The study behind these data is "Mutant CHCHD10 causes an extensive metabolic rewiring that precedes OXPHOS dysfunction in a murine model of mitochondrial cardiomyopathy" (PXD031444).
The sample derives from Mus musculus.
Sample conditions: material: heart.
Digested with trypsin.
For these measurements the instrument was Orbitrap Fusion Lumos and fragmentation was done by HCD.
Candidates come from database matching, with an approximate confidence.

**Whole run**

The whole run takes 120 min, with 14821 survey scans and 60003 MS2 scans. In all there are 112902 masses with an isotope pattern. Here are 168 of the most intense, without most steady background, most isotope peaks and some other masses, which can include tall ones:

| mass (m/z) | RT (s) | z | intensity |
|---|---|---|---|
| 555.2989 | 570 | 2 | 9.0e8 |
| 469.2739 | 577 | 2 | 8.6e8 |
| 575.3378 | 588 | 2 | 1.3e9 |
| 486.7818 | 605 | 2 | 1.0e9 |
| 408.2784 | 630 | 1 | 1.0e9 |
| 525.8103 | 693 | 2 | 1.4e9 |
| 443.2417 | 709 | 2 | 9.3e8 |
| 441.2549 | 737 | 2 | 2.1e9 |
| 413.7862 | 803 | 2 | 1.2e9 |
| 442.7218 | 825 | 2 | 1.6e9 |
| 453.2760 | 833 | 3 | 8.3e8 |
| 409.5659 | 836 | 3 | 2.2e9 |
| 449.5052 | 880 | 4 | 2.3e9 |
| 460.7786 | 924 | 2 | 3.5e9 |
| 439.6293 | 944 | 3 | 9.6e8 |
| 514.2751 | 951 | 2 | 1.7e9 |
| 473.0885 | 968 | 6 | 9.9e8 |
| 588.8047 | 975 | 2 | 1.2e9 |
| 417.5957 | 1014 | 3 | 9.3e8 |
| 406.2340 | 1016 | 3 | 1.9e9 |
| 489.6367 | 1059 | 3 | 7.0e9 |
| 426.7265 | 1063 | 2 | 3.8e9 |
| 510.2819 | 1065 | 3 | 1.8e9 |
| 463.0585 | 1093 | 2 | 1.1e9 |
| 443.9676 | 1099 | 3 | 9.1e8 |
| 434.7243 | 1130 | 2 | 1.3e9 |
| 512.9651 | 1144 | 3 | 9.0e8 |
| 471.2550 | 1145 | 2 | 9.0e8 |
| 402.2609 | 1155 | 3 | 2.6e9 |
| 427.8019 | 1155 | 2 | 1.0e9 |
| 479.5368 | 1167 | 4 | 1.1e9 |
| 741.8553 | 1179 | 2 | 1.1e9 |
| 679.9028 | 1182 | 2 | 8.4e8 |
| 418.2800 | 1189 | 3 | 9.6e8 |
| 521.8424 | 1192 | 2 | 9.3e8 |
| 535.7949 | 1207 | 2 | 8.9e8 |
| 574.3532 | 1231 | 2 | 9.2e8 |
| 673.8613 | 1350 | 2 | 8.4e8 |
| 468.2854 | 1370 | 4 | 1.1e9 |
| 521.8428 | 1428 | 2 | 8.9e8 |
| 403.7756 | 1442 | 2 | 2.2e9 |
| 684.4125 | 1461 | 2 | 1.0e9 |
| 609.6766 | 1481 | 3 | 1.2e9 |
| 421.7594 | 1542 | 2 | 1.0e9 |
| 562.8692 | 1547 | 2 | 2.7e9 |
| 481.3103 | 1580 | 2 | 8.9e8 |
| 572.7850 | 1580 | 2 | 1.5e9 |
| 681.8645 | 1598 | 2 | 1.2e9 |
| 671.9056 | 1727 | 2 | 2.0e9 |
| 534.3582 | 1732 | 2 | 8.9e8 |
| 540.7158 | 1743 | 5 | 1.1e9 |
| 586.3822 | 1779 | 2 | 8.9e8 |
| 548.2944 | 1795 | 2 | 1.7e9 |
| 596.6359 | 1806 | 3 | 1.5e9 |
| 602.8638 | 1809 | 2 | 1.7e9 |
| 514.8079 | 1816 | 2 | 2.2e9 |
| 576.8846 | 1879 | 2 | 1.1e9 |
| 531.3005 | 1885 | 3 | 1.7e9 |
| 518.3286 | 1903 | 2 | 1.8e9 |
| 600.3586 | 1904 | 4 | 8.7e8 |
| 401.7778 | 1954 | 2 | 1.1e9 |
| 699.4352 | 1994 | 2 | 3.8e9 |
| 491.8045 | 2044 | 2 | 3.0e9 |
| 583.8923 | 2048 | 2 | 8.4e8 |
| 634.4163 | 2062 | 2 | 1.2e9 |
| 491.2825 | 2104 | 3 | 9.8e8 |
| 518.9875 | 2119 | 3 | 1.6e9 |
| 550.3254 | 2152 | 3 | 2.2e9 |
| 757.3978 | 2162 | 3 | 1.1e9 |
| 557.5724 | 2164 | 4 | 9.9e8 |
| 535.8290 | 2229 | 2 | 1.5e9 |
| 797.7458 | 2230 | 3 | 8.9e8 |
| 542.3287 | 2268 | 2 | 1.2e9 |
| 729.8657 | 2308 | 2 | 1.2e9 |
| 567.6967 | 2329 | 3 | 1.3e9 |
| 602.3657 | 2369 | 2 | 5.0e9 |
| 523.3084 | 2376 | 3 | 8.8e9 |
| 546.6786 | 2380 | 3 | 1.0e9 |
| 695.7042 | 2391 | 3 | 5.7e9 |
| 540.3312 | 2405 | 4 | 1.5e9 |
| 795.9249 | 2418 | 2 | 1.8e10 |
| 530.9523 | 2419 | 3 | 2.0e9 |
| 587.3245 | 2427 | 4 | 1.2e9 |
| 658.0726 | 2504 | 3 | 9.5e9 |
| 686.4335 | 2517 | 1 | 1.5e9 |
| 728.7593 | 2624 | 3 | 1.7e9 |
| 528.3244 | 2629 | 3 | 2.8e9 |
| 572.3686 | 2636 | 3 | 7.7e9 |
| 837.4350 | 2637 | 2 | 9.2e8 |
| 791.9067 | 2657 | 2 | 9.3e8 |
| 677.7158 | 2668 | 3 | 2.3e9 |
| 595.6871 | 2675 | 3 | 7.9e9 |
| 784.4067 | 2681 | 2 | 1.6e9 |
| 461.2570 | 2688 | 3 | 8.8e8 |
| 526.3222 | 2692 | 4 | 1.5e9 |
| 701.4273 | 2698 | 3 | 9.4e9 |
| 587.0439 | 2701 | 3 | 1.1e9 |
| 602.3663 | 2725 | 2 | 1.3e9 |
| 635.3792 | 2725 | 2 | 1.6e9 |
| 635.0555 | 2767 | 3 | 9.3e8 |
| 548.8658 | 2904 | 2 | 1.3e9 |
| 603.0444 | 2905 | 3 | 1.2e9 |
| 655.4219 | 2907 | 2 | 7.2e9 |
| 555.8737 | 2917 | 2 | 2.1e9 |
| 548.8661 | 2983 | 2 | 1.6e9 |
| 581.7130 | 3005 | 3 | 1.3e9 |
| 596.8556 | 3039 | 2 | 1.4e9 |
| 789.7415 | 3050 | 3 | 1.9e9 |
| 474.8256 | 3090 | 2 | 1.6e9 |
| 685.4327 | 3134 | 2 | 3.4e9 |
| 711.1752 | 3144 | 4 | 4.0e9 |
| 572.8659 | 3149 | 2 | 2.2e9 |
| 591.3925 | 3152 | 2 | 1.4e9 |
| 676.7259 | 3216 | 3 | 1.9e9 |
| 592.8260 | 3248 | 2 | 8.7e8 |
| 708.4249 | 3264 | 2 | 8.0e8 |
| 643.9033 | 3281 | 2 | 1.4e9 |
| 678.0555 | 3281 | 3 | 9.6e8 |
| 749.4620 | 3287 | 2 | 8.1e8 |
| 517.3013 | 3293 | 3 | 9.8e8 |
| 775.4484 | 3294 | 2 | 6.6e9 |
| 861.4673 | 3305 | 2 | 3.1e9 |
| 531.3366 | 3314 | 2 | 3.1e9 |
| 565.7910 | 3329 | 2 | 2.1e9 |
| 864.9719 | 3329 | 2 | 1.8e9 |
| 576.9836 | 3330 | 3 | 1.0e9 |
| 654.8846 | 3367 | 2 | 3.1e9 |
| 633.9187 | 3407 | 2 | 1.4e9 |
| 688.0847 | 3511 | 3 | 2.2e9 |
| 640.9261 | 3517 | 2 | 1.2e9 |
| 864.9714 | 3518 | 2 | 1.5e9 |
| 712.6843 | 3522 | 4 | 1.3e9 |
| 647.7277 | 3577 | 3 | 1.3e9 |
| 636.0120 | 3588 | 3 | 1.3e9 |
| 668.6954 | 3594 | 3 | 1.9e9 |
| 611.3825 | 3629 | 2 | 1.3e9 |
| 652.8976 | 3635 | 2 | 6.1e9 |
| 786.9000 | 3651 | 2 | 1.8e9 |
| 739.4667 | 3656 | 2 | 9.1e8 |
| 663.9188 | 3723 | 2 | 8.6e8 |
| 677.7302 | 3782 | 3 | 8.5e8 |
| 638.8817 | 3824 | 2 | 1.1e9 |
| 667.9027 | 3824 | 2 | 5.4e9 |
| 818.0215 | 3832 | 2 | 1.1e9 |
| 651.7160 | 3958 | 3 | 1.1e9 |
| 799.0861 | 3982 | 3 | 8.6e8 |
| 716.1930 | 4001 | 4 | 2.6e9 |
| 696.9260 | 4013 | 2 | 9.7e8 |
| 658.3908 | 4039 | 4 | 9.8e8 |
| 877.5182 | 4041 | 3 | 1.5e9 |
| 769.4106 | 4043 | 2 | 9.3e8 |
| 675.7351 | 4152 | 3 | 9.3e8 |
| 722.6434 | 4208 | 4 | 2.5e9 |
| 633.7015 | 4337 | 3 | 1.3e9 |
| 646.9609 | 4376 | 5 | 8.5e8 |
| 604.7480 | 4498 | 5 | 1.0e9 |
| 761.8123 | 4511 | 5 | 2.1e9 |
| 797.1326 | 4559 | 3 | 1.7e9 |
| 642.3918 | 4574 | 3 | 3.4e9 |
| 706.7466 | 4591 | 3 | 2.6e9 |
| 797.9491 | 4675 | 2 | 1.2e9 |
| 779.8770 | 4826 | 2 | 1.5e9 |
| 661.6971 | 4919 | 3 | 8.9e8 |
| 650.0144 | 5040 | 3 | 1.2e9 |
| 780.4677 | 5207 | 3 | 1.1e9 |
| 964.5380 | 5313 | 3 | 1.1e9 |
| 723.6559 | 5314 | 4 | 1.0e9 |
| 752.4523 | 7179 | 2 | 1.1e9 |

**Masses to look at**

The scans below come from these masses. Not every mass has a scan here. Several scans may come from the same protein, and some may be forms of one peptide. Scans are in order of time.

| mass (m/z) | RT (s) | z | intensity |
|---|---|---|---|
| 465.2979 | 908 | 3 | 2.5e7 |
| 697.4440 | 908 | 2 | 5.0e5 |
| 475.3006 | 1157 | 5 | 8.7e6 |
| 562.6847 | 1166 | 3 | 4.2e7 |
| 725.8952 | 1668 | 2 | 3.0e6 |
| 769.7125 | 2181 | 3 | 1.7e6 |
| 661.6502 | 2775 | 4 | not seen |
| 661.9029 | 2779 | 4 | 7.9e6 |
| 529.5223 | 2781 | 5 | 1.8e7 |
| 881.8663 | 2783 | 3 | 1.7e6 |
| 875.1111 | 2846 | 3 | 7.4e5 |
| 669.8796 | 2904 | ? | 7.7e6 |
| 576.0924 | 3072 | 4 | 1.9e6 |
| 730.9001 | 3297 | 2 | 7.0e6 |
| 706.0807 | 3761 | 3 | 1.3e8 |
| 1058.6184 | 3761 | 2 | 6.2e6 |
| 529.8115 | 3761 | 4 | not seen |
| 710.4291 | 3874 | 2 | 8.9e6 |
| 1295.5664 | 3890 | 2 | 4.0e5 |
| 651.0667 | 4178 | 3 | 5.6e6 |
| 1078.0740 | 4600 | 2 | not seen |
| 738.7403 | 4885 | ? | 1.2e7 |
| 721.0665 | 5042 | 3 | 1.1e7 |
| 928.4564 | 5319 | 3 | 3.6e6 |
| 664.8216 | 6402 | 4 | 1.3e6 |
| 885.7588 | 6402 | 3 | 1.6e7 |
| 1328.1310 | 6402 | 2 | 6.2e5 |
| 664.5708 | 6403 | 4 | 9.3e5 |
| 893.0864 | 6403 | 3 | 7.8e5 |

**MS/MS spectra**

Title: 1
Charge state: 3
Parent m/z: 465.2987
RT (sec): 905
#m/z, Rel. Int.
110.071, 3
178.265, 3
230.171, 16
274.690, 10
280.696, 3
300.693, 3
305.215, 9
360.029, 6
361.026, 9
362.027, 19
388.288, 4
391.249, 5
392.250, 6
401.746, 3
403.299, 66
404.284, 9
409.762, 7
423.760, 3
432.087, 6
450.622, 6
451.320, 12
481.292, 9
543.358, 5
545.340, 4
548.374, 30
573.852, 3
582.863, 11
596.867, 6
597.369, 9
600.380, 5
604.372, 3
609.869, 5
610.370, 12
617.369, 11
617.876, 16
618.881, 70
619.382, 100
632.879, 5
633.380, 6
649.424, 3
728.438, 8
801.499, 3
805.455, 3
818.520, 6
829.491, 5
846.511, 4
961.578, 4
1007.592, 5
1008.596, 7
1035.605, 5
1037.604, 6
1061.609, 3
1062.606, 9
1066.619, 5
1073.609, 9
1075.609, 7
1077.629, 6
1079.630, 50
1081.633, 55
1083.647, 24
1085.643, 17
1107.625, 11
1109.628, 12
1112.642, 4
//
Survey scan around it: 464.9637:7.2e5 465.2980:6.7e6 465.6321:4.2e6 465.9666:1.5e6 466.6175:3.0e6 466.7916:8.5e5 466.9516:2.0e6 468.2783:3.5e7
Ranking:
1. (tmtpro)-VRGQTPK(tmtpro)	probable
Source protein: Ubiquitin-like FUBI-ribosomal protein eS30 fusion protein (Fau, P62862)
Assigned peaks: 274.69 -> y(2) 2+, 280.70 -> b(2) 2+, 300.69 -> b(3)-NH3 2+, 305.22 -> cleaved tag, 404.28 -> b(1), 423.76 -> b(5) 2+, 451.32 -> y(1), 543.36 -> b(2)-NH3, 548.37 -> y(2), 600.38 -> b(3)-NH3, 649.42 -> y(3), 728.44 -> b(4)-NH3, 818.52 -> a(5), 829.49 -> b(5)-NH3, 846.51 -> b(5)

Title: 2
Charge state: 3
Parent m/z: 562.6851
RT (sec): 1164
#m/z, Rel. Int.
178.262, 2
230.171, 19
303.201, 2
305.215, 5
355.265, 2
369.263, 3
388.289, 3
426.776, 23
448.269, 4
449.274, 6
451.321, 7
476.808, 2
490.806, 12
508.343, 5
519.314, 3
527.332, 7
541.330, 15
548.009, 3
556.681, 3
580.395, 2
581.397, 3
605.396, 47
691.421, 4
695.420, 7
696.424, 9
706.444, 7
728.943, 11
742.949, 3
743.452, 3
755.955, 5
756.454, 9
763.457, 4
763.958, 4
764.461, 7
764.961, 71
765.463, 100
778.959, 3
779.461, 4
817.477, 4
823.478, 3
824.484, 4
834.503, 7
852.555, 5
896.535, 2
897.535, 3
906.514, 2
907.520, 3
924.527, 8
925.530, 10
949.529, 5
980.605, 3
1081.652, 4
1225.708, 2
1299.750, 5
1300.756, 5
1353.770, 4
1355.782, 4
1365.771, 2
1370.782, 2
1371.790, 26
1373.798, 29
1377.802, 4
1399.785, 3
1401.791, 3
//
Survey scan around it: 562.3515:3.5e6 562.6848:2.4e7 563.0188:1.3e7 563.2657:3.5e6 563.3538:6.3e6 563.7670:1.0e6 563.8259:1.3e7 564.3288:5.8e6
Ranking:
1. (tmtpro)-K(tmtpro)DQTPGK(tmtpro)	confident
Source protein: Myosin-7 (Myh7, Q91Z83)
Assigned peaks: 303.20 -> y(3) 2+, 305.22 -> cleaved tag, 369.26 -> b(1) 2+, 426.78 -> b(2) 2+, 451.32 -> y(1), 490.81 -> b(3) 2+, 508.34 -> y(2), 541.33 -> b(4) 2+, 556.68 -> precursor-H2O 3+, 605.40 -> y(3), 706.44 -> y(4), 817.48 -> y(5)-NH3, 834.50 -> y(5), 949.53 -> y(6), 980.61 -> b(3), 1081.65 -> b(4)

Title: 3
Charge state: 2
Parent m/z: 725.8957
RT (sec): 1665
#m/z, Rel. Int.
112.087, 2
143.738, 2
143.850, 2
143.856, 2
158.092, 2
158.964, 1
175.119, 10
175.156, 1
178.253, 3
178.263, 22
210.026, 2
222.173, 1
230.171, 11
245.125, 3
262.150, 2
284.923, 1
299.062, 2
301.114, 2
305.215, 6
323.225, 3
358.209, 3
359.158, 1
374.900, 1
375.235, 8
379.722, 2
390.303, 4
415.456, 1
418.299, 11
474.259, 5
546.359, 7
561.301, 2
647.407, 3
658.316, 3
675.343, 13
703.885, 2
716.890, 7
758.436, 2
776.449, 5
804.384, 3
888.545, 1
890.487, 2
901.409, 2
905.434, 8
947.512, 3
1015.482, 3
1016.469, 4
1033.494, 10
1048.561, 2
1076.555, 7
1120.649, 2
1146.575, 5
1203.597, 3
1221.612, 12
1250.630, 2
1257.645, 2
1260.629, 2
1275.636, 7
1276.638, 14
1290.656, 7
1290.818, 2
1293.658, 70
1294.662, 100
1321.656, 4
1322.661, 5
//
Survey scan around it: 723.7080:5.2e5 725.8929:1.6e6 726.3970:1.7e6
Ranking:
1. (tmtpro)-LQTENGELSR	confident
Source protein: Myosin-7 (Myh7, Q91Z83)
Assigned peaks: 112.09 -> imm(R-NH3), 158.09 -> y(1)-NH3, 175.12 -> y(1), 245.13 -> y(2)-NH3, 262.15 -> y(2), 301.11 -> internal ENG, 305.22 -> cleaved tag, 358.21 -> y(3)-NH3, 359.16 -> internal QTE, 375.24 -> y(3), 390.30 -> a(1), 418.30 -> b(1), 546.36 -> b(2), 561.30 -> y(5), 647.41 -> b(3), 658.32 -> y(6)-NH3, 675.34 -> y(6), 716.89 -> precursor-H2O 2+, 758.44 -> b(4)-H2O, 776.45 -> b(4), 804.38 -> y(7), 890.49 -> b(5), 905.43 -> y(8), 947.51 -> b(6), 1015.48 -> y(9)-H2O, 1016.47 -> y(9)-NH3, 1033.49 -> y(9), 1048.56 -> a(7), 1076.56 -> b(7)

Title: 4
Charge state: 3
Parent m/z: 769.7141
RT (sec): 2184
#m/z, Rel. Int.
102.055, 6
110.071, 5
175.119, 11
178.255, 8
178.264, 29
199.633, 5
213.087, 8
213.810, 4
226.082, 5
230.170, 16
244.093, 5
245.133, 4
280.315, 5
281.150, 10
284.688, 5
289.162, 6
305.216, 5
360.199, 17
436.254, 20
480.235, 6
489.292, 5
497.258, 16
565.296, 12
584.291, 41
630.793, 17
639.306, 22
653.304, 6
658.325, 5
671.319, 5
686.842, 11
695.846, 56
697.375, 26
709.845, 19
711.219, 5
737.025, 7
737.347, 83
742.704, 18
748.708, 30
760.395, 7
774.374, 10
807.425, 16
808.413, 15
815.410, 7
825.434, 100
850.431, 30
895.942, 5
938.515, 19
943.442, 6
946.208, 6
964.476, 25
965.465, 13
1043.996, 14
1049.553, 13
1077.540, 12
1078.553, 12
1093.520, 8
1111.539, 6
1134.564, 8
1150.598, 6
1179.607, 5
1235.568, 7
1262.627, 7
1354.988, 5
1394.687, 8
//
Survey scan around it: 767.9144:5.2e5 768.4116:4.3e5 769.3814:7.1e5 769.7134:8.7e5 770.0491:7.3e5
Ranking:
1. (tmtpro)-MEGDLNEM(ox)EIQLSHANR	probable
Source protein: Myosin-7 (Myh7, Q91Z83)
Assigned peaks: 102.06 -> imm(E), 110.07 -> imm(H), 175.12 -> y(1), 226.08 -> internal NE-H2O, 244.09 -> internal NE, 289.16 -> y(2), 305.22 -> cleaved tag, 360.20 -> y(3), 436.25 -> b(1), 480.24 -> y(4)-NH3, 497.26 -> y(4), 565.30 -> b(2), 584.29 -> y(5), 697.38 -> y(6), 737.35 -> b(4), 807.43 -> y(7)-H2O, 808.41 -> y(7)-NH3, 825.43 -> y(7), 850.43 -> b(5), 938.52 -> y(8), 964.48 -> b(6), 1049.55 -> y(9)-H2O, 1093.52 -> b(7), 1150.60 -> y(10)-CH4SO

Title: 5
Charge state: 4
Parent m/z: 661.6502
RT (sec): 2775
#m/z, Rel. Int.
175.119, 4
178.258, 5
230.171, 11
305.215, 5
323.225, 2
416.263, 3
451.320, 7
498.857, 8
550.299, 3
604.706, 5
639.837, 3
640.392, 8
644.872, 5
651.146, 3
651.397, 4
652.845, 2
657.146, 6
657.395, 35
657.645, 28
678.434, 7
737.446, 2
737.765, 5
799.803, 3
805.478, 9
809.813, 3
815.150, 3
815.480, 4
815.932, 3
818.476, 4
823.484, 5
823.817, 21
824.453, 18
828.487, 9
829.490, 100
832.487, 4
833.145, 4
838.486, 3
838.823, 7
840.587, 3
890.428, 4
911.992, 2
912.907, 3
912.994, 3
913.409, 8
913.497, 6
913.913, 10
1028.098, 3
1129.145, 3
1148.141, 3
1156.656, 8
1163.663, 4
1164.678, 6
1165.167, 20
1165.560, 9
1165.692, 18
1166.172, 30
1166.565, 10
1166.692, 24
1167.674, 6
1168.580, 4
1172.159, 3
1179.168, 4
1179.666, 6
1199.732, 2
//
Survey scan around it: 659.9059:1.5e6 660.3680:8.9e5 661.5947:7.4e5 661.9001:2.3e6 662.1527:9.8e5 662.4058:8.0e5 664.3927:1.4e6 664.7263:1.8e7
Ranking:
1. (tmtpro)-ERLEAQTRPFDLK(tmtpro)K(tmtpro)	probable
Source protein: Myosin-7 (Myh7, Q91Z83)
Assigned peaks: 305.22 -> cleaved tag, 451.32 -> y(1), 498.86 -> y(3) 2+, 604.71 -> y(10) 3+, 644.87 -> b(8) 2+, 657.15 -> precursor-H2O 4+, 657.40 -> precursor-NH3 4+, 657.65 -> precursor-NH3 4+ isotope, 678.43 -> y(6) 2+, 737.45 -> y(13) 3+, 815.93 -> b(11)-NH3 2+, 824.45 -> b(11) 2+, 832.49 -> b(4)

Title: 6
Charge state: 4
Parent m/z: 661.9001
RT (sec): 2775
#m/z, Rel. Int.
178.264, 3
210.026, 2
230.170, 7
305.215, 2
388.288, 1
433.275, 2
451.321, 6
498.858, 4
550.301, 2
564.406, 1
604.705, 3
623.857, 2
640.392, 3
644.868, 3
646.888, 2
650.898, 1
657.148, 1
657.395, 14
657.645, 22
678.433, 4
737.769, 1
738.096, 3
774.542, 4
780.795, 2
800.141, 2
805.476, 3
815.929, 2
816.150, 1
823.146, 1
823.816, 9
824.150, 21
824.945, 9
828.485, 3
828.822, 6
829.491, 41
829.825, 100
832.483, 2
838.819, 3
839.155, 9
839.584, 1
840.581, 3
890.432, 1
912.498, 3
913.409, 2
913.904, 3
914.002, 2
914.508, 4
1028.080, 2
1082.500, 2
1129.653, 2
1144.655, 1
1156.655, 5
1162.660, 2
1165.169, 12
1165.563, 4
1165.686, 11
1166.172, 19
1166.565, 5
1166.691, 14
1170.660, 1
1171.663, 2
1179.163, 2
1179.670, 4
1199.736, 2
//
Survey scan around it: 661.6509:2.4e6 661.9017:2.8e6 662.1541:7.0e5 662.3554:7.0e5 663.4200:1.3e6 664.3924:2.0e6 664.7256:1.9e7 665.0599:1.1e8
Ranking:
1. (tmtpro)-ERLEAQTRPFDLK(tmtpro)K(tmtpro) with an M+1 precursor	unlikely
Source protein: Myosin-7 (Myh7, Q91Z83), if the peptide is right
Assigned peaks: 305.22 -> cleaved tag, 451.32 -> y(1), 498.86 -> y(3) 2+, 604.71 -> y(10) 3+, 644.87 -> b(8) 2+, 657.15 -> precursor-H2O 4+, 657.40 -> precursor-NH3 4+, 657.65 -> precursor-NH3 4+ isotope, 678.43 -> y(6) 2+, 815.93 -> b(11)-NH3 2+, 832.48 -> b(4)

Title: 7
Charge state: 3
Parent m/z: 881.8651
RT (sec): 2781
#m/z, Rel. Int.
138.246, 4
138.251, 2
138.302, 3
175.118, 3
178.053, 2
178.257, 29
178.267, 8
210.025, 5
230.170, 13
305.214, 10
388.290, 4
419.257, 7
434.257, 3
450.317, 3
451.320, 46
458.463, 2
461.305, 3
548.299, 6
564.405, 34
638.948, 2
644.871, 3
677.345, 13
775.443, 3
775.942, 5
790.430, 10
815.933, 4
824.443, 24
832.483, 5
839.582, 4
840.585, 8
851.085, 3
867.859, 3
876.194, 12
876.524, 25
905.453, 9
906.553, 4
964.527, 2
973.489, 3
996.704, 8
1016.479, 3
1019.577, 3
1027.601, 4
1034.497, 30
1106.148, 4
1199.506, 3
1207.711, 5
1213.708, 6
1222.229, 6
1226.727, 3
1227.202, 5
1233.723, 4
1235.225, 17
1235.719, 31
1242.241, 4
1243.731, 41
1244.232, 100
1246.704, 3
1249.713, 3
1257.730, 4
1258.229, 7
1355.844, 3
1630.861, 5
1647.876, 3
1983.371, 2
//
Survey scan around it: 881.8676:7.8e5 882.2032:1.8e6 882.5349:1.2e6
Same neutral mass as scan 5, in a different charge state and at about the same time. Recurring here: that scan's b(4), b(8) 2+, b(11) 2+ and y(1).
Ranking:
1. (tmtpro)-ERLEAQTRPFDLK(tmtpro)K(tmtpro)	probable
Source protein: Myosin-7 (Myh7, Q91Z83)
Assigned peaks: 305.21 -> cleaved tag, 434.26 -> b(1), 451.32 -> y(1), 644.87 -> b(8) 2+, 815.93 -> b(11)-NH3 2+, 824.44 -> b(11) 2+, 832.48 -> b(4), 876.19 -> precursor-NH3 3+, 876.52 -> precursor-NH3 3+ isotope, 906.55 -> y(10) 2+, 996.70 -> y(3), 1355.84 -> y(6), 1630.86 -> b(11)-NH3, 1647.88 -> b(11)

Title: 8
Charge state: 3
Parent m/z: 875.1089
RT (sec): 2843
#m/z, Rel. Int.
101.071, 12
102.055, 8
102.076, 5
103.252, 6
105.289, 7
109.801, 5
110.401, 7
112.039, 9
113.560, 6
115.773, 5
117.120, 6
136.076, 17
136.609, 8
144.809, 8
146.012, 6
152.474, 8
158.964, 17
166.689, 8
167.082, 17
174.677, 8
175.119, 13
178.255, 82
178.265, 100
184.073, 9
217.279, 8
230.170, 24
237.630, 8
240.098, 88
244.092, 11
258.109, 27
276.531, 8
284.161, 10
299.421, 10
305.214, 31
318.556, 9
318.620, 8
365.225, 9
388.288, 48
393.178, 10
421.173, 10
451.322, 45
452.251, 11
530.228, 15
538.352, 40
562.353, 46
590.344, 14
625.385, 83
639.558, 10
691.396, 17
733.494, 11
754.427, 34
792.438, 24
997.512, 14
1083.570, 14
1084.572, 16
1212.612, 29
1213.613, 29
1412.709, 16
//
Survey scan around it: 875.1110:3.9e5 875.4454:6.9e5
Ranking:
1. (ac)-SQYTEK(tmtpro)EPSVMDQESSK(tmtpro)	confident
Source protein: E3 ubiquitin-protein ligase Praja-2 (Pja2, Q80U04)
Assigned peaks: 101.07 -> imm(Q), 102.06 -> a(1), 136.08 -> imm(Y), 240.10 -> b(2)-H2O, 258.11 -> b(2), 284.16 -> internal PSV, 305.21 -> cleaved tag, 393.18 -> a(3), 421.17 -> b(3), 451.32 -> y(1), 530.23 -> internal PSVMD, 538.35 -> y(2), 625.39 -> y(3), 691.40 -> internal EK(tmtpro)E, 754.43 -> y(4), 792.44 -> internal TEK(tmtpro)E, 997.51 -> y(6), 1083.57 -> b(6), 1084.57 -> b(6) isotope, 1212.61 -> b(7), 1213.61 -> b(7) isotope

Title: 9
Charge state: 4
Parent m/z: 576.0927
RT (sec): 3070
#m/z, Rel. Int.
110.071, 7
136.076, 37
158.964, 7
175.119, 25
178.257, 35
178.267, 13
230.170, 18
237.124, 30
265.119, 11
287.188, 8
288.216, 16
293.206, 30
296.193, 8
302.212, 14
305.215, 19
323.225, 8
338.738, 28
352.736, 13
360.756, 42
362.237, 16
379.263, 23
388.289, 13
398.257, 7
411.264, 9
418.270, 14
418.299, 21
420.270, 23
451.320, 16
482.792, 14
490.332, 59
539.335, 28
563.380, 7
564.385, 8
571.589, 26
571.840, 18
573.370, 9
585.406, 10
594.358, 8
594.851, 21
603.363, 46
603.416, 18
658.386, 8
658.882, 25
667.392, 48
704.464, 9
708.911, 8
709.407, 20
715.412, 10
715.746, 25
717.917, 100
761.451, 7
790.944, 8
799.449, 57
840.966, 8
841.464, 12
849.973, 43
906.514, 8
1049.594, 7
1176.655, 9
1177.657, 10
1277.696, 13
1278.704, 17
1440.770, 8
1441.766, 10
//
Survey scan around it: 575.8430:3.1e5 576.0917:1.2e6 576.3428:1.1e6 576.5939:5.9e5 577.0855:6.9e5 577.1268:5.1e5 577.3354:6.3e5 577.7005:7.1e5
Ranking:
1. GK(tmtpro)LTYTQQLEDLK(tmtpro)R	confident
Source protein: Myosin-7 (Myh7, Q91Z83)
Assigned peaks: 136.08 -> imm(Y), 175.12 -> y(1), 237.12 -> internal TY-CO, 265.12 -> internal TY, 293.21 -> b(3)-H2O 2+, 302.21 -> b(3) 2+, 305.22 -> cleaved tag, 352.74 -> b(4) 2+, 360.76 -> y(3) 2+, 418.27 -> y(4) 2+, 482.79 -> y(5) 2+, 490.33 -> b(2), 539.34 -> y(6) 2+, 571.59 -> precursor-H2O 4+, 571.84 -> precursor-NH3 4+, 585.41 -> b(3)-H2O, 594.36 -> y(7)-H2O 2+, 594.85 -> y(7)-NH3 2+, 603.36 -> y(7) 2+, 603.42 -> b(3), 658.39 -> y(8)-H2O 2+, 658.88 -> y(8)-NH3 2+, 667.39 -> y(8) 2+, 704.46 -> b(4), 708.91 -> y(9)-H2O 2+, 709.41 -> y(9)-NH3 2+, 717.92 -> y(9) 2+, 799.45 -> y(10) 2+, 840.97 -> y(11)-H2O 2+, 841.46 -> y(11)-NH3 2+, 849.97 -> y(11) 2+, 906.51 -> y(12) 2+

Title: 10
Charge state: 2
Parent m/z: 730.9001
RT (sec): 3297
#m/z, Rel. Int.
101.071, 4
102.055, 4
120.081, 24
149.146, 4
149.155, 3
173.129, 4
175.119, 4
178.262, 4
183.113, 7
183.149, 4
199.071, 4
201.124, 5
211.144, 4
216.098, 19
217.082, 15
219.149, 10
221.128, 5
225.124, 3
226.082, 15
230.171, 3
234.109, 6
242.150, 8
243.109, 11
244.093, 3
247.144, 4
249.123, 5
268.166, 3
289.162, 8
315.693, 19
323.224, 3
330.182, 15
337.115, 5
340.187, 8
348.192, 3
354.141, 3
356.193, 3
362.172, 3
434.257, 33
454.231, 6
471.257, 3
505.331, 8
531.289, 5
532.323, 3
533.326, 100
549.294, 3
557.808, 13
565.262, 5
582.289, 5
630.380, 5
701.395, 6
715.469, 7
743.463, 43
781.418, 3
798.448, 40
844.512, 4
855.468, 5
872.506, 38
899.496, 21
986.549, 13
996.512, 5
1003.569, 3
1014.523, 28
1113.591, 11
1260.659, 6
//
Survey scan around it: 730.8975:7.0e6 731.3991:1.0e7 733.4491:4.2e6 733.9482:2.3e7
Ranking:
1. (tmtpro)-EVPLENQLQS	confident
Source protein: Serine--tRNA ligase, cytoplasmic (Sars1, P26638)
Assigned peaks: 101.07 -> imm(Q), 102.06 -> imm(E), 183.15 -> internal PL-CO, 211.14 -> internal PL, 216.10 -> y(2)-H2O, 217.08 -> y(2)-NH3, 226.08 -> internal EN-H2O, 234.11 -> y(2), 242.15 -> internal QL, 243.11 -> internal NQ, 244.09 -> internal EN, 340.19 -> internal PLE, 356.19 -> internal NQL, 434.26 -> b(1), 454.23 -> internal PLEN, 505.33 -> a(2), 533.33 -> b(2), 582.29 -> internal PLENQ, 630.38 -> b(3), 715.47 -> a(4), 743.46 -> b(4), 844.51 -> a(5), 872.51 -> b(5), 986.55 -> b(6)

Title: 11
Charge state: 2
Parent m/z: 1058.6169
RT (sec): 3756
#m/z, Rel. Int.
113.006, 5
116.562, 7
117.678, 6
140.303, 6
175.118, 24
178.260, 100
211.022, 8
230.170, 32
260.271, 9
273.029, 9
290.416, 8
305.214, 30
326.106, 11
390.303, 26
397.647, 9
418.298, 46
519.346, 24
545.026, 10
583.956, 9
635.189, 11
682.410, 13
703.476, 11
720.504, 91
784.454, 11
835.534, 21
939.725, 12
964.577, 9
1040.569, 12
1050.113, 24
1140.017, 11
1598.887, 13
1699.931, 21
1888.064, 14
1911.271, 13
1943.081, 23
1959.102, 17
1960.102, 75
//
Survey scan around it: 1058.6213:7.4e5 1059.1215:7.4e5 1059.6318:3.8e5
Relative to scan 9, this peptide measures about 185.12 Da lighter. Recurring here: that scan's y(1). Shifted by that mass: scan 9's b(3) to 418.30 (b(1) here), b(4) to 519.35 (b(2) here).
Ranking:
1. (tmtpro)-LTYTQQLEDLK(tmtpro)R	confident
Source protein: Myosin-7 (Myh7, Q91Z83)
Assigned peaks: 175.12 -> y(1), 305.21 -> cleaved tag, 390.30 -> a(1), 418.30 -> b(1), 519.35 -> b(2), 682.41 -> b(3), 703.48 -> y(3)-NH3, 720.50 -> y(3), 835.53 -> y(4), 964.58 -> y(5), 1050.11 -> precursor-NH3 2+

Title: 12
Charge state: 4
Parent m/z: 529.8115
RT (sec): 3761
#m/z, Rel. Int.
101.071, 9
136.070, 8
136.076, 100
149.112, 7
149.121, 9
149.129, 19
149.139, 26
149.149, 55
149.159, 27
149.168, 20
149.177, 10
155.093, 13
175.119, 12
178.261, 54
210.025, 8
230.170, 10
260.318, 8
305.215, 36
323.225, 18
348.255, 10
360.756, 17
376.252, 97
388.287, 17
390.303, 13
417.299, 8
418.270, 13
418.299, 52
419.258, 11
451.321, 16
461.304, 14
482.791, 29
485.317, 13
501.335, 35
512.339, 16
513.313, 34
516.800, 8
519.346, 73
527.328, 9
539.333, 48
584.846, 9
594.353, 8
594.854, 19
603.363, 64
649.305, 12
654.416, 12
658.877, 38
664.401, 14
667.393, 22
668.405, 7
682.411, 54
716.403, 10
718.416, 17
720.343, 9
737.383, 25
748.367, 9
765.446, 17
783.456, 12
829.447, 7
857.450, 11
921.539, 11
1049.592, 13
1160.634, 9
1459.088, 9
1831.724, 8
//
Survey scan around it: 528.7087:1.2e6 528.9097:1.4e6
The same neutral mass as scan 11, in a different charge state and at about the same time. Shared peaks include scan 11's b(1), b(2), b(3) and y(1).
Ranking:
1. (tmtpro)-LTYTQQLEDLK(tmtpro)R	confident
Source protein: Myosin-7 (Myh7, Q91Z83)
Assigned peaks: 101.07 -> imm(Q), 136.08 -> imm(Y), 175.12 -> y(1), 305.22 -> cleaved tag, 360.76 -> y(3) 2+, 390.30 -> a(1), 418.27 -> y(4) 2+, 418.30 -> b(1), 482.79 -> y(5) 2+, 501.34 -> b(2)-H2O, 519.35 -> b(2), 539.33 -> y(6) 2+, 594.35 -> y(7)-H2O 2+, 594.85 -> y(7)-NH3 2+, 603.36 -> y(7) 2+, 654.42 -> a(3), 658.88 -> y(8)-NH3 2+, 664.40 -> b(3)-H2O, 667.39 -> y(8) 2+, 682.41 -> b(3), 765.45 -> b(4)-H2O, 783.46 -> b(4)

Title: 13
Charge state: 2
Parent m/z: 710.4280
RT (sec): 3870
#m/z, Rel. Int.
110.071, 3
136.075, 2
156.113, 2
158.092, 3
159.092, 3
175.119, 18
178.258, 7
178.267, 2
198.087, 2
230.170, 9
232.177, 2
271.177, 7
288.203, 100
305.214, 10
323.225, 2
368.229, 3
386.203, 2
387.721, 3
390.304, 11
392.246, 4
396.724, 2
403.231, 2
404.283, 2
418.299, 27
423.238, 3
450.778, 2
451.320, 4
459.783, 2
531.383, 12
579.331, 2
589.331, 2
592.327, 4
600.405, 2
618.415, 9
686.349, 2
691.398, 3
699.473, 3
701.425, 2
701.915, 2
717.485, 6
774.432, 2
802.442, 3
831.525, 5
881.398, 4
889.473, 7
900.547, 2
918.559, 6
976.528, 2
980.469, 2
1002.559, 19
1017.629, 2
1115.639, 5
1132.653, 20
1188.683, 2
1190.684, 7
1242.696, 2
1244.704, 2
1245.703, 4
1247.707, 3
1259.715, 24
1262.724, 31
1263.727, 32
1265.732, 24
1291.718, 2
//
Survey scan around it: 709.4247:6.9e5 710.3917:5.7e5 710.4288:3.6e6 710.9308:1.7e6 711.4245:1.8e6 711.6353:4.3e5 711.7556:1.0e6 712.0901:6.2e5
Ranking:
1. (tmtpro)-IISVNSVDLR	confident
Source protein: Disks large homolog 1 (Dlg1, Q811D0)
Assigned peaks: 158.09 -> y(1)-NH3, 175.12 -> y(1), 271.18 -> y(2)-NH3, 288.20 -> y(2), 305.21 -> cleaved tag, 386.20 -> y(3)-NH3, 390.30 -> a(1), 403.23 -> y(3), 418.30 -> b(1), 531.38 -> b(2), 589.33 -> y(5), 600.41 -> b(3)-H2O, 618.42 -> b(3), 686.35 -> y(6)-NH3, 699.47 -> b(4)-H2O, 701.43 -> precursor-H2O 2+, 701.92 -> precursor-NH3 2+, 717.49 -> b(4), 802.44 -> y(7), 831.53 -> b(5), 889.47 -> y(8), 900.55 -> b(6)-H2O, 918.56 -> b(6), 1002.56 -> y(9), 1017.63 -> b(7), 1132.65 -> b(8)

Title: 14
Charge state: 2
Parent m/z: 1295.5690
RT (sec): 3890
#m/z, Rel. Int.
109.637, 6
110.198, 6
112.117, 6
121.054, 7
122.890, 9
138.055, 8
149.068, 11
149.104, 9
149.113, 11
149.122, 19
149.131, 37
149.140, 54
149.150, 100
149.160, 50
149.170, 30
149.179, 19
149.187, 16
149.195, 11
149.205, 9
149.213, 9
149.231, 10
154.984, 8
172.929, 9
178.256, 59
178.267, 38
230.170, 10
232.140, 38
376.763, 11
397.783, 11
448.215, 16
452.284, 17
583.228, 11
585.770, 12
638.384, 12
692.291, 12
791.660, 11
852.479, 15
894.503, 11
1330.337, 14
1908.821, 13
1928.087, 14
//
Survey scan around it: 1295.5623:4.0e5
Ranking:
1. (tmtpro)-FLESAAADVSDEDEDEDTDGR	probable
Source protein: Striatin (Strn, O55106)
Assigned peaks: 232.14 -> y(2), 448.22 -> y(4), 452.28 -> b(1), 692.29 -> y(6), 852.48 -> b(5)

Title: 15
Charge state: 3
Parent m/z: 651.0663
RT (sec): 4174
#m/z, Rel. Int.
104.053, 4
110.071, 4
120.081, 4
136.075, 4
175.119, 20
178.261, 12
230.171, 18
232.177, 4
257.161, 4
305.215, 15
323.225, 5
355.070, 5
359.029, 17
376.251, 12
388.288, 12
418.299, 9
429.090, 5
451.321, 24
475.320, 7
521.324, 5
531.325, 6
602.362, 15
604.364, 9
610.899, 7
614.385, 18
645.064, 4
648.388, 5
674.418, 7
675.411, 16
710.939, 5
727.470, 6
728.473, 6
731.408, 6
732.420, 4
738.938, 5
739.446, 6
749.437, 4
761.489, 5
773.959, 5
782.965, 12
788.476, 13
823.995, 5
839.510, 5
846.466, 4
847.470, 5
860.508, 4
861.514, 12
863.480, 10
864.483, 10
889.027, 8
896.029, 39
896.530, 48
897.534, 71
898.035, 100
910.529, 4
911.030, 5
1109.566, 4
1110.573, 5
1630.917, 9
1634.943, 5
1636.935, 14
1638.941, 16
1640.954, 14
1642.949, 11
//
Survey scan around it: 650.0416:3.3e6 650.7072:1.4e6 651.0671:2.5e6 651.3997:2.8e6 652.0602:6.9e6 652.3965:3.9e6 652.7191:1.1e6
Ranking:
1. (tmtpro)-AVEALK(tmtpro)EAGSIVR	confident
Source protein: Disks large homolog 1 (Dlg1, Q811D0) (or a close relative)
Assigned peaks: 175.12 -> y(1), 257.16 -> y(2)-NH3, 305.22 -> cleaved tag, 376.25 -> b(1), 475.32 -> b(2), 531.33 -> y(5), 602.36 -> y(6), 604.36 -> b(3), 610.90 -> b(6) 2+, 645.06 -> precursor-H2O 3+, 674.42 -> y(10) 2+, 710.94 -> b(8) 2+, 731.41 -> y(7), 738.94 -> y(11) 2+, 739.45 -> b(9) 2+, 773.96 -> b(10)-H2O 2+, 782.97 -> b(10) 2+, 788.48 -> b(5), 839.51 -> b(11) 2+
Another precursor seems to contribute: (tmtpro)-ITETNMNIIYK(tmtpro), charge 3, m/z 650.04; its peaks: 451.32 -> y(1), 614.39 -> y(2), 648.39 -> b(3), 727.47 -> y(3), 749.44 -> b(4), 863.48 -> b(5)

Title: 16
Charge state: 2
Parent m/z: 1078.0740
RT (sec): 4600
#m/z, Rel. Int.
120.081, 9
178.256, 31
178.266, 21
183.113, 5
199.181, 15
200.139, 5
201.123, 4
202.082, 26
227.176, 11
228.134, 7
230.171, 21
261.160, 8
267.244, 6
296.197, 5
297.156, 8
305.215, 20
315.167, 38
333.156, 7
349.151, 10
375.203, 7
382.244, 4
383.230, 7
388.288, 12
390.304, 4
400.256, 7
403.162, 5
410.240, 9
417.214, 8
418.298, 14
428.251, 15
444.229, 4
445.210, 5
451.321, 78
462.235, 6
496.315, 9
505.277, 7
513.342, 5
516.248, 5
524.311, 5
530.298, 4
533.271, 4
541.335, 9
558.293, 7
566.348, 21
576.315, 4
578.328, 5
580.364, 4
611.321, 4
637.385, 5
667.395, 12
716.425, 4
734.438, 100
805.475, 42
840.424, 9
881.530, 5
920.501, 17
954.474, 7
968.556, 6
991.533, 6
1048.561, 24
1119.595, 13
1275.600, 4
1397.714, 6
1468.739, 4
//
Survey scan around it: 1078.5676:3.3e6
Ranking:
1. LLSNLFANYAGADAPADK(tmtpro)	confident
Source protein: Myosin-7 (Myh7, Q91Z83)
Assigned peaks: 120.08 -> imm(F), 183.11 -> internal LS-H2O, 199.18 -> a(2), 200.14 -> internal NL-CO, 201.12 -> internal LS, 202.08 -> internal SN, 227.18 -> b(2), 228.13 -> internal NL, 261.16 -> internal LF, 296.20 -> b(3)-H2O, 297.16 -> internal LSN-H2O, 305.22 -> cleaved tag, 315.17 -> internal LSN, 333.16 -> internal FAN, 349.15 -> internal ANY, 375.20 -> internal NLF, 400.26 -> a(4), 410.24 -> b(4)-H2O, 428.25 -> b(4), 451.32 -> y(1), 462.24 -> internal SNLF, 513.34 -> a(5), 524.31 -> b(5)-NH3, 541.34 -> b(5), 566.35 -> y(2), 637.39 -> y(3), 716.43 -> y(4)-H2O, 734.44 -> y(4), 805.48 -> y(5), 920.50 -> y(6), 991.53 -> y(7), 1048.56 -> y(8), 1119.60 -> y(9)

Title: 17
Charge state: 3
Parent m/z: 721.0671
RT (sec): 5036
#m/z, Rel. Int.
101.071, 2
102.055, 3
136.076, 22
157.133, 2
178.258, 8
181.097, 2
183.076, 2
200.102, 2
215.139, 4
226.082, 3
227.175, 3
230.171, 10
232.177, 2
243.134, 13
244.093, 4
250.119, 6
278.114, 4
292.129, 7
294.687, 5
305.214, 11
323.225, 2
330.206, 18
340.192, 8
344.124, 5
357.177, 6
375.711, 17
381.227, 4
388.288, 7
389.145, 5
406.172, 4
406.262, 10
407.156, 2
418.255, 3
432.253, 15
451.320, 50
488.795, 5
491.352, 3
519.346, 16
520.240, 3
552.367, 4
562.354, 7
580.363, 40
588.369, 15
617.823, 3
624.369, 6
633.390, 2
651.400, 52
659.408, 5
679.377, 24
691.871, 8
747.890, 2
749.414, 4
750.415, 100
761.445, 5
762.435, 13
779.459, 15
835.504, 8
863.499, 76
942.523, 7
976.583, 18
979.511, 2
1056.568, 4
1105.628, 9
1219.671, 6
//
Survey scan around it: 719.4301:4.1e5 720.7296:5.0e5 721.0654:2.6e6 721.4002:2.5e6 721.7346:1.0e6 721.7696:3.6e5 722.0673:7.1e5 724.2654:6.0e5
Ranking:
1. (tmtpro)-TIC(cam)AILENYQAEK(tmtpro)	confident
Source protein: Serine--tRNA ligase, cytoplasmic (Sars1, P26638)
Assigned peaks: 101.07 -> imm(Q), 102.06 -> imm(E), 136.08 -> imm(Y), 200.10 -> internal QA, 215.14 -> internal LE-CO, 226.08 -> internal EN-H2O, 227.18 -> internal IL, 243.13 -> internal LE, 244.09 -> internal EN, 250.12 -> internal NY-CO, 278.11 -> internal NY, 292.13 -> internal YQ, 305.21 -> cleaved tag, 357.18 -> internal LEN, 381.23 -> y(4)-H2O 2+, 389.15 -> internal ENY-H2O, 406.17 -> internal NYQ, 406.26 -> b(1), 407.16 -> internal ENY, 451.32 -> y(1), 491.35 -> a(2), 519.35 -> b(2), 520.24 -> internal LENY, 562.35 -> y(2)-H2O, 580.36 -> y(2), 633.39 -> y(3)-H2O, 651.40 -> y(3), 679.38 -> b(3), 750.42 -> b(4), 761.45 -> y(4)-H2O, 762.44 -> y(4)-NH3, 779.46 -> y(4), 835.50 -> a(5), 863.50 -> b(5), 942.52 -> y(5), 976.58 -> b(6), 1056.57 -> y(6), 1105.63 -> b(7), 1219.67 -> b(8)

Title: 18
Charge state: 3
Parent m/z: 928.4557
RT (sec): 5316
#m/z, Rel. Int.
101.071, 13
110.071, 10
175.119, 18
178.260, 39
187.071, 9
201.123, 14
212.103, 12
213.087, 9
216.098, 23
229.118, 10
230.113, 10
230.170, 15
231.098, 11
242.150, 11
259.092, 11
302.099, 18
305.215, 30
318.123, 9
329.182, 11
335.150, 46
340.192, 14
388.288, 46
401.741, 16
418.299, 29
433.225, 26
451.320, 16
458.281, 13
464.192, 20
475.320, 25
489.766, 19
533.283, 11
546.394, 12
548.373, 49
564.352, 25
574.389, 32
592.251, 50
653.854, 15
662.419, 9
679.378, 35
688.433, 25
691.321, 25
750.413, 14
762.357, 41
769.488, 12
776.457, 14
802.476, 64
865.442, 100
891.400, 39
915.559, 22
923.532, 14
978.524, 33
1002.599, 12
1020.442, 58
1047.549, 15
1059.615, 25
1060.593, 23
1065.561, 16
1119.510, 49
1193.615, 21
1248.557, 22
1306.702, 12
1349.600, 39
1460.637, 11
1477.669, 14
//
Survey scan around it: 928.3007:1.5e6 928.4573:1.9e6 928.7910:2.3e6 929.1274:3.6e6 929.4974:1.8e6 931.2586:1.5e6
Ranking:
1. K(tmtpro)MDADLSQLQTEVEEAVQEC(cam)R	confident
Source protein: Myosin-7 (Myh7, Q91Z83)
Assigned peaks: 101.07 -> imm(Q), 175.12 -> y(1), 187.07 -> internal DA, 201.12 -> internal LS, 212.10 -> internal QT-H2O, 213.09 -> internal TE-H2O, 216.10 -> internal SQ, 229.12 -> internal DL, 230.11 -> internal QT, 231.10 -> internal TE, 242.15 -> internal QL, 259.09 -> internal EE, 302.10 -> internal DAD, 305.22 -> cleaved tag, 318.12 -> y(2)-NH3, 329.18 -> internal LSQ, 335.15 -> y(2), 340.19 -> b(3) 2+, 433.23 -> b(5) 2+, 464.19 -> y(3), 489.77 -> b(6) 2+, 533.28 -> b(7) 2+, 564.35 -> b(2), 592.25 -> y(4), 653.85 -> b(9) 2+, 679.38 -> b(3), 691.32 -> y(5), 750.41 -> b(4), 762.36 -> y(6), 865.44 -> b(5), 891.40 -> y(7), 978.52 -> b(6), 1020.44 -> y(8), 1047.55 -> b(7)-H2O, 1065.56 -> b(7), 1119.51 -> y(9), 1193.62 -> b(8), 1248.56 -> y(10), 1306.70 -> b(9), 1349.60 -> y(11), 1460.64 -> y(12)-NH3, 1477.67 -> y(12)

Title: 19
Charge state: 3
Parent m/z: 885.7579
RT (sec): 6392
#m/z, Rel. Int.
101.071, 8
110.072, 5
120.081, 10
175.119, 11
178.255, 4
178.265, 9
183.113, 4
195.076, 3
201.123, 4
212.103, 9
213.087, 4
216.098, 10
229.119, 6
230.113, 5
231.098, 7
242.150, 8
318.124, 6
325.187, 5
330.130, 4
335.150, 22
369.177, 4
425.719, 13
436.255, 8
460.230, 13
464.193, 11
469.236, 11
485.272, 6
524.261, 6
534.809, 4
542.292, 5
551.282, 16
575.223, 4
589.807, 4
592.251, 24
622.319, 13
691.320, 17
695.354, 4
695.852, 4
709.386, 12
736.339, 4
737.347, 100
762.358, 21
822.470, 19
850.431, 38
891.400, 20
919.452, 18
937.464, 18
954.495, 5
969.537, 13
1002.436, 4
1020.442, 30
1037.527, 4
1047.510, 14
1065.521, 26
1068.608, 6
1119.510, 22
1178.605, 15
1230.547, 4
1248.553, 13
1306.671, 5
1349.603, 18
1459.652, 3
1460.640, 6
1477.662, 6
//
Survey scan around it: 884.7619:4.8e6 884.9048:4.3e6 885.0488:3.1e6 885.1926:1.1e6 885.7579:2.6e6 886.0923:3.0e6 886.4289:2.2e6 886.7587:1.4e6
Against scan 18, this peptide measures about 128.09 Da lighter. Recurring here: that scan's y(5), y(6), y(7), y(8), y(9), y(10), y(11) and y(12). Moved by the same mass: scan 18's b(2) to 436.26 (b(1) here), b(3) to 551.28 (b(2) here), b(4) to 622.32 (b(3) here), b(5) to 737.35 (b(4) here), b(6) to 850.43 (b(5) here).
Ranking:
1. (tmtpro)-MDADLSQLQTEVEEAVQEC(cam)R	confident
Source protein: Myosin-7 (Myh7, Q91Z83)
Assigned peaks: 101.07 -> imm(Q), 175.12 -> y(1), 183.11 -> internal LS-H2O, 201.12 -> internal LS, 212.10 -> internal QT-H2O, 213.09 -> internal TE-H2O, 216.10 -> internal SQ, 229.12 -> internal DL, 230.11 -> internal QT, 231.10 -> internal TE, 242.15 -> internal QL, 318.12 -> y(2)-NH3, 330.13 -> internal EEA, 335.15 -> y(2), 436.26 -> b(1), 464.19 -> y(3), 551.28 -> b(2), 575.22 -> y(4)-NH3, 592.25 -> y(4), 622.32 -> b(3), 691.32 -> y(5), 737.35 -> b(4), 762.36 -> y(6), 850.43 -> b(5), 891.40 -> y(7), 919.45 -> b(6)-H2O, 937.46 -> b(6), 1002.44 -> y(8)-H2O, 1020.44 -> y(8), 1037.53 -> a(7), 1047.51 -> b(7)-H2O, 1065.52 -> b(7), 1119.51 -> y(9), 1178.61 -> b(8), 1230.55 -> y(10)-H2O, 1248.55 -> y(10), 1306.67 -> b(9), 1349.60 -> y(11), 1459.65 -> y(12)-H2O, 1460.64 -> y(12)-NH3, 1477.66 -> y(12)

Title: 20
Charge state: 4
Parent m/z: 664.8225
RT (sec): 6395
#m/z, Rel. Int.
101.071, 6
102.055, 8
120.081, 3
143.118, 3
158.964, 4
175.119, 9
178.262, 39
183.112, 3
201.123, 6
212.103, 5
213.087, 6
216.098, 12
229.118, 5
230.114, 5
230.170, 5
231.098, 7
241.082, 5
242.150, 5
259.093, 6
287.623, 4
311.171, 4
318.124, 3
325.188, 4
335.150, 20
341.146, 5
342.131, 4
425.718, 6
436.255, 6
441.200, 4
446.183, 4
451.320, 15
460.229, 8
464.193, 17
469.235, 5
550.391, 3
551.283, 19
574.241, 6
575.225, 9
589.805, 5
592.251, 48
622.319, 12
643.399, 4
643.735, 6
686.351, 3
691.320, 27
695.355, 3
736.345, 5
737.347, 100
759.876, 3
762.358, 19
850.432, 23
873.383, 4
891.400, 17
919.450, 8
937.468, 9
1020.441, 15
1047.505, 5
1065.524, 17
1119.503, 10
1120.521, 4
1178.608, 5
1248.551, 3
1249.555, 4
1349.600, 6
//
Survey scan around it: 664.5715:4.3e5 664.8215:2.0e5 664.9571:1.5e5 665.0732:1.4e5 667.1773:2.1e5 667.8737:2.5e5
Ranking:
1. (tmtpro)-MDADLSQLQTEVEEAVQEC(cam)R with an M+1 precursor	confident
Source protein: Myosin-7 (Myh7, Q91Z83)
Assigned peaks: 101.07 -> imm(Q), 102.06 -> imm(E), 175.12 -> y(1), 183.11 -> internal LS-H2O, 201.12 -> internal LS, 212.10 -> internal QT-H2O, 213.09 -> internal TE-H2O, 216.10 -> internal SQ, 229.12 -> internal DL, 230.11 -> internal QT, 231.10 -> internal TE, 241.08 -> internal EE-H2O, 242.15 -> internal QL, 259.09 -> internal EE, 287.62 -> y(4)-H2O 2+, 318.12 -> y(2)-NH3, 335.15 -> y(2), 436.26 -> b(1), 446.18 -> y(3)-H2O, 464.19 -> y(3), 551.28 -> b(2), 574.24 -> y(4)-H2O, 575.23 -> y(4)-NH3, 592.25 -> y(4), 622.32 -> b(3), 691.32 -> y(5), 737.35 -> b(4), 762.36 -> y(6), 850.43 -> b(5), 873.38 -> y(7)-H2O, 891.40 -> y(7), 919.45 -> b(6)-H2O, 937.47 -> b(6), 1020.44 -> y(8), 1047.51 -> b(7)-H2O, 1065.52 -> b(7), 1119.50 -> y(9), 1178.61 -> b(8), 1248.55 -> y(10), 1249.56 -> y(10) isotope, 1349.60 -> y(11)

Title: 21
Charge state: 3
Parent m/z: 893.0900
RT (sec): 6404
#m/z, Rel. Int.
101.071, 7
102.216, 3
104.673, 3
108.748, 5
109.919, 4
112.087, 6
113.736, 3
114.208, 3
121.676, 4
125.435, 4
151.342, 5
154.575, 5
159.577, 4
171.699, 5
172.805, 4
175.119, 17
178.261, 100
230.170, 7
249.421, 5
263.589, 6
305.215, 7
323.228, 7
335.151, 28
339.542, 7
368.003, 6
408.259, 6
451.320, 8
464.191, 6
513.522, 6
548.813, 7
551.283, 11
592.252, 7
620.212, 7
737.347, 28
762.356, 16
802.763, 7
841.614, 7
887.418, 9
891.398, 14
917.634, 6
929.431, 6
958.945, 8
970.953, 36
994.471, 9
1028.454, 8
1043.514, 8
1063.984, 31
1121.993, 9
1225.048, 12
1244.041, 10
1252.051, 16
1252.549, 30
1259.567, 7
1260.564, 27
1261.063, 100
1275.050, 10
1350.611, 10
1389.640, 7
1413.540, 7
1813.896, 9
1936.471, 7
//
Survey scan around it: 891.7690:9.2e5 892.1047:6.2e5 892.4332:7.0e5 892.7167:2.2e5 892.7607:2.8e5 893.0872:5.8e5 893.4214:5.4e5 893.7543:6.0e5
Ranking:
1. (tmtpro)-MDADLSQLQTEVEEAVQEC(cam)R with a sodium ion in place of a proton (+21.982 Da); the site is not settled	possible
Source protein: Myosin-7 (Myh7, Q91Z83), if the peptide is right
Assigned peaks: 101.07 -> imm(Q), 112.09 -> imm(R-NH3), 175.12 -> y(1), 305.22 -> cleaved tag, 335.15 -> y(2), 408.26 -> a(1), 464.19 -> y(3), 551.28 -> b(2), 592.25 -> y(4), 737.35 -> b(4), 762.36 -> y(6), 887.42 -> precursor-NH3 3+, 891.40 -> y(7), 970.95 -> y(16) 2+, 1063.98 -> y(18) 2+

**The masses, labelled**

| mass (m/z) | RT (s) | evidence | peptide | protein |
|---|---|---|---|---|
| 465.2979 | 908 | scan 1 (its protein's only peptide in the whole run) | (tmtpro)-VRGQTPK(tmtpro) | Fau (rests on one peptide) |
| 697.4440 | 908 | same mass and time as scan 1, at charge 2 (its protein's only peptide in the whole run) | (tmtpro)-VRGQTPK(tmtpro) | Fau (rests on one peptide) |
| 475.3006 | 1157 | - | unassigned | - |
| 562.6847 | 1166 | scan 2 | (tmtpro)-K(tmtpro)DQTPGK(tmtpro) | Myh7 |
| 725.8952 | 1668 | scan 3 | (tmtpro)-LQTENGELSR | Myh7 |
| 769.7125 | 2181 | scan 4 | (tmtpro)-MEGDLNEM(ox)EIQLSHANR | Myh7 |
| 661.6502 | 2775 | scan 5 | (tmtpro)-ERLEAQTRPFDLK(tmtpro)K(tmtpro) | Myh7 |
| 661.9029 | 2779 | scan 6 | (tmtpro)-ERLEAQTRPFDLK(tmtpro)K(tmtpro) with an M+1 precursor (only a guess) | Myh7, if the peptide is right |
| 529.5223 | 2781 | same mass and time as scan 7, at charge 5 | (tmtpro)-ERLEAQTRPFDLK(tmtpro)K(tmtpro) | Myh7 |
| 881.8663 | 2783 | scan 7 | (tmtpro)-ERLEAQTRPFDLK(tmtpro)K(tmtpro) | Myh7 |
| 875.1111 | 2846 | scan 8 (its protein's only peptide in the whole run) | (ac)-SQYTEK(tmtpro)EPSVMDQESSK(tmtpro) | Pja2 (rests on one peptide) |
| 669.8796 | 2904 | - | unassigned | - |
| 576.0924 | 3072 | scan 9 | GK(tmtpro)LTYTQQLEDLK(tmtpro)R | Myh7 |
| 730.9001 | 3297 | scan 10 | (tmtpro)-EVPLENQLQS | Sars1 |
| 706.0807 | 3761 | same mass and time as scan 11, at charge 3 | (tmtpro)-LTYTQQLEDLK(tmtpro)R | Myh7 |
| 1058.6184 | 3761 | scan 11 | (tmtpro)-LTYTQQLEDLK(tmtpro)R | Myh7 |
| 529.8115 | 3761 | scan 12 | (tmtpro)-LTYTQQLEDLK(tmtpro)R | Myh7 |
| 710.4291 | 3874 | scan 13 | (tmtpro)-IISVNSVDLR | Dlg1 |
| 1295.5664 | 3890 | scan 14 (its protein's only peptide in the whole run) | (tmtpro)-FLESAAADVSDEDEDEDTDGR | Strn (rests on one peptide) |
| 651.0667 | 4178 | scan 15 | (tmtpro)-AVEALK(tmtpro)EAGSIVR | Dlg1 (or a close relative) |
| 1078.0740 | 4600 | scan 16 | LLSNLFANYAGADAPADK(tmtpro) | Myh7 |
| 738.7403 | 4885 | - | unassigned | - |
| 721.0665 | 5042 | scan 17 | (tmtpro)-TIC(cam)AILENYQAEK(tmtpro) | Sars1 |
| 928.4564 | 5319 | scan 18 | K(tmtpro)MDADLSQLQTEVEEAVQEC(cam)R | Myh7 |
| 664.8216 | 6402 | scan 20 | (tmtpro)-MDADLSQLQTEVEEAVQEC(cam)R with an M+1 precursor | Myh7 |
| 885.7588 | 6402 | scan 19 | (tmtpro)-MDADLSQLQTEVEEAVQEC(cam)R | Myh7 |
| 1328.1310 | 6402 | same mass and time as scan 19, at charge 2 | (tmtpro)-MDADLSQLQTEVEEAVQEC(cam)R | Myh7 |
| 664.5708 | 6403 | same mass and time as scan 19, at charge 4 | (tmtpro)-MDADLSQLQTEVEEAVQEC(cam)R | Myh7 |
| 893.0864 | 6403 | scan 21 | (tmtpro)-MDADLSQLQTEVEEAVQEC(cam)R with a sodium ion in place of a proton (+21.982 Da); the site is not settled (only a guess) | Myh7, if the peptide is right |

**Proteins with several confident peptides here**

- Scans 2, 3, 4, 5, 7, 9, 11, 12, 16, 18, 19 and 20: 9 peptides of Myosin-7 (Myh7, Q91Z83). These scans cover residues 22-35, 207-213, 616-633, 1280-1289, 1304-1317, 1618-1634 and 1729-1749 of its 1935 residues. Scans 6 and 21 may belong here too.
- Scans 10 and 17: 2 peptides of Serine--tRNA ligase, cytoplasmic (Sars1, P26638). These scans cover residues 436-448 and 497-506 of its 512 residues.
- Scans 13 and 15: 2 peptides of Disks large homolog 1 (Dlg1, Q811D0). These scans cover residues 292-304 and 512-521 of its 905 residues. 1 of the peptides could also come from a close relative.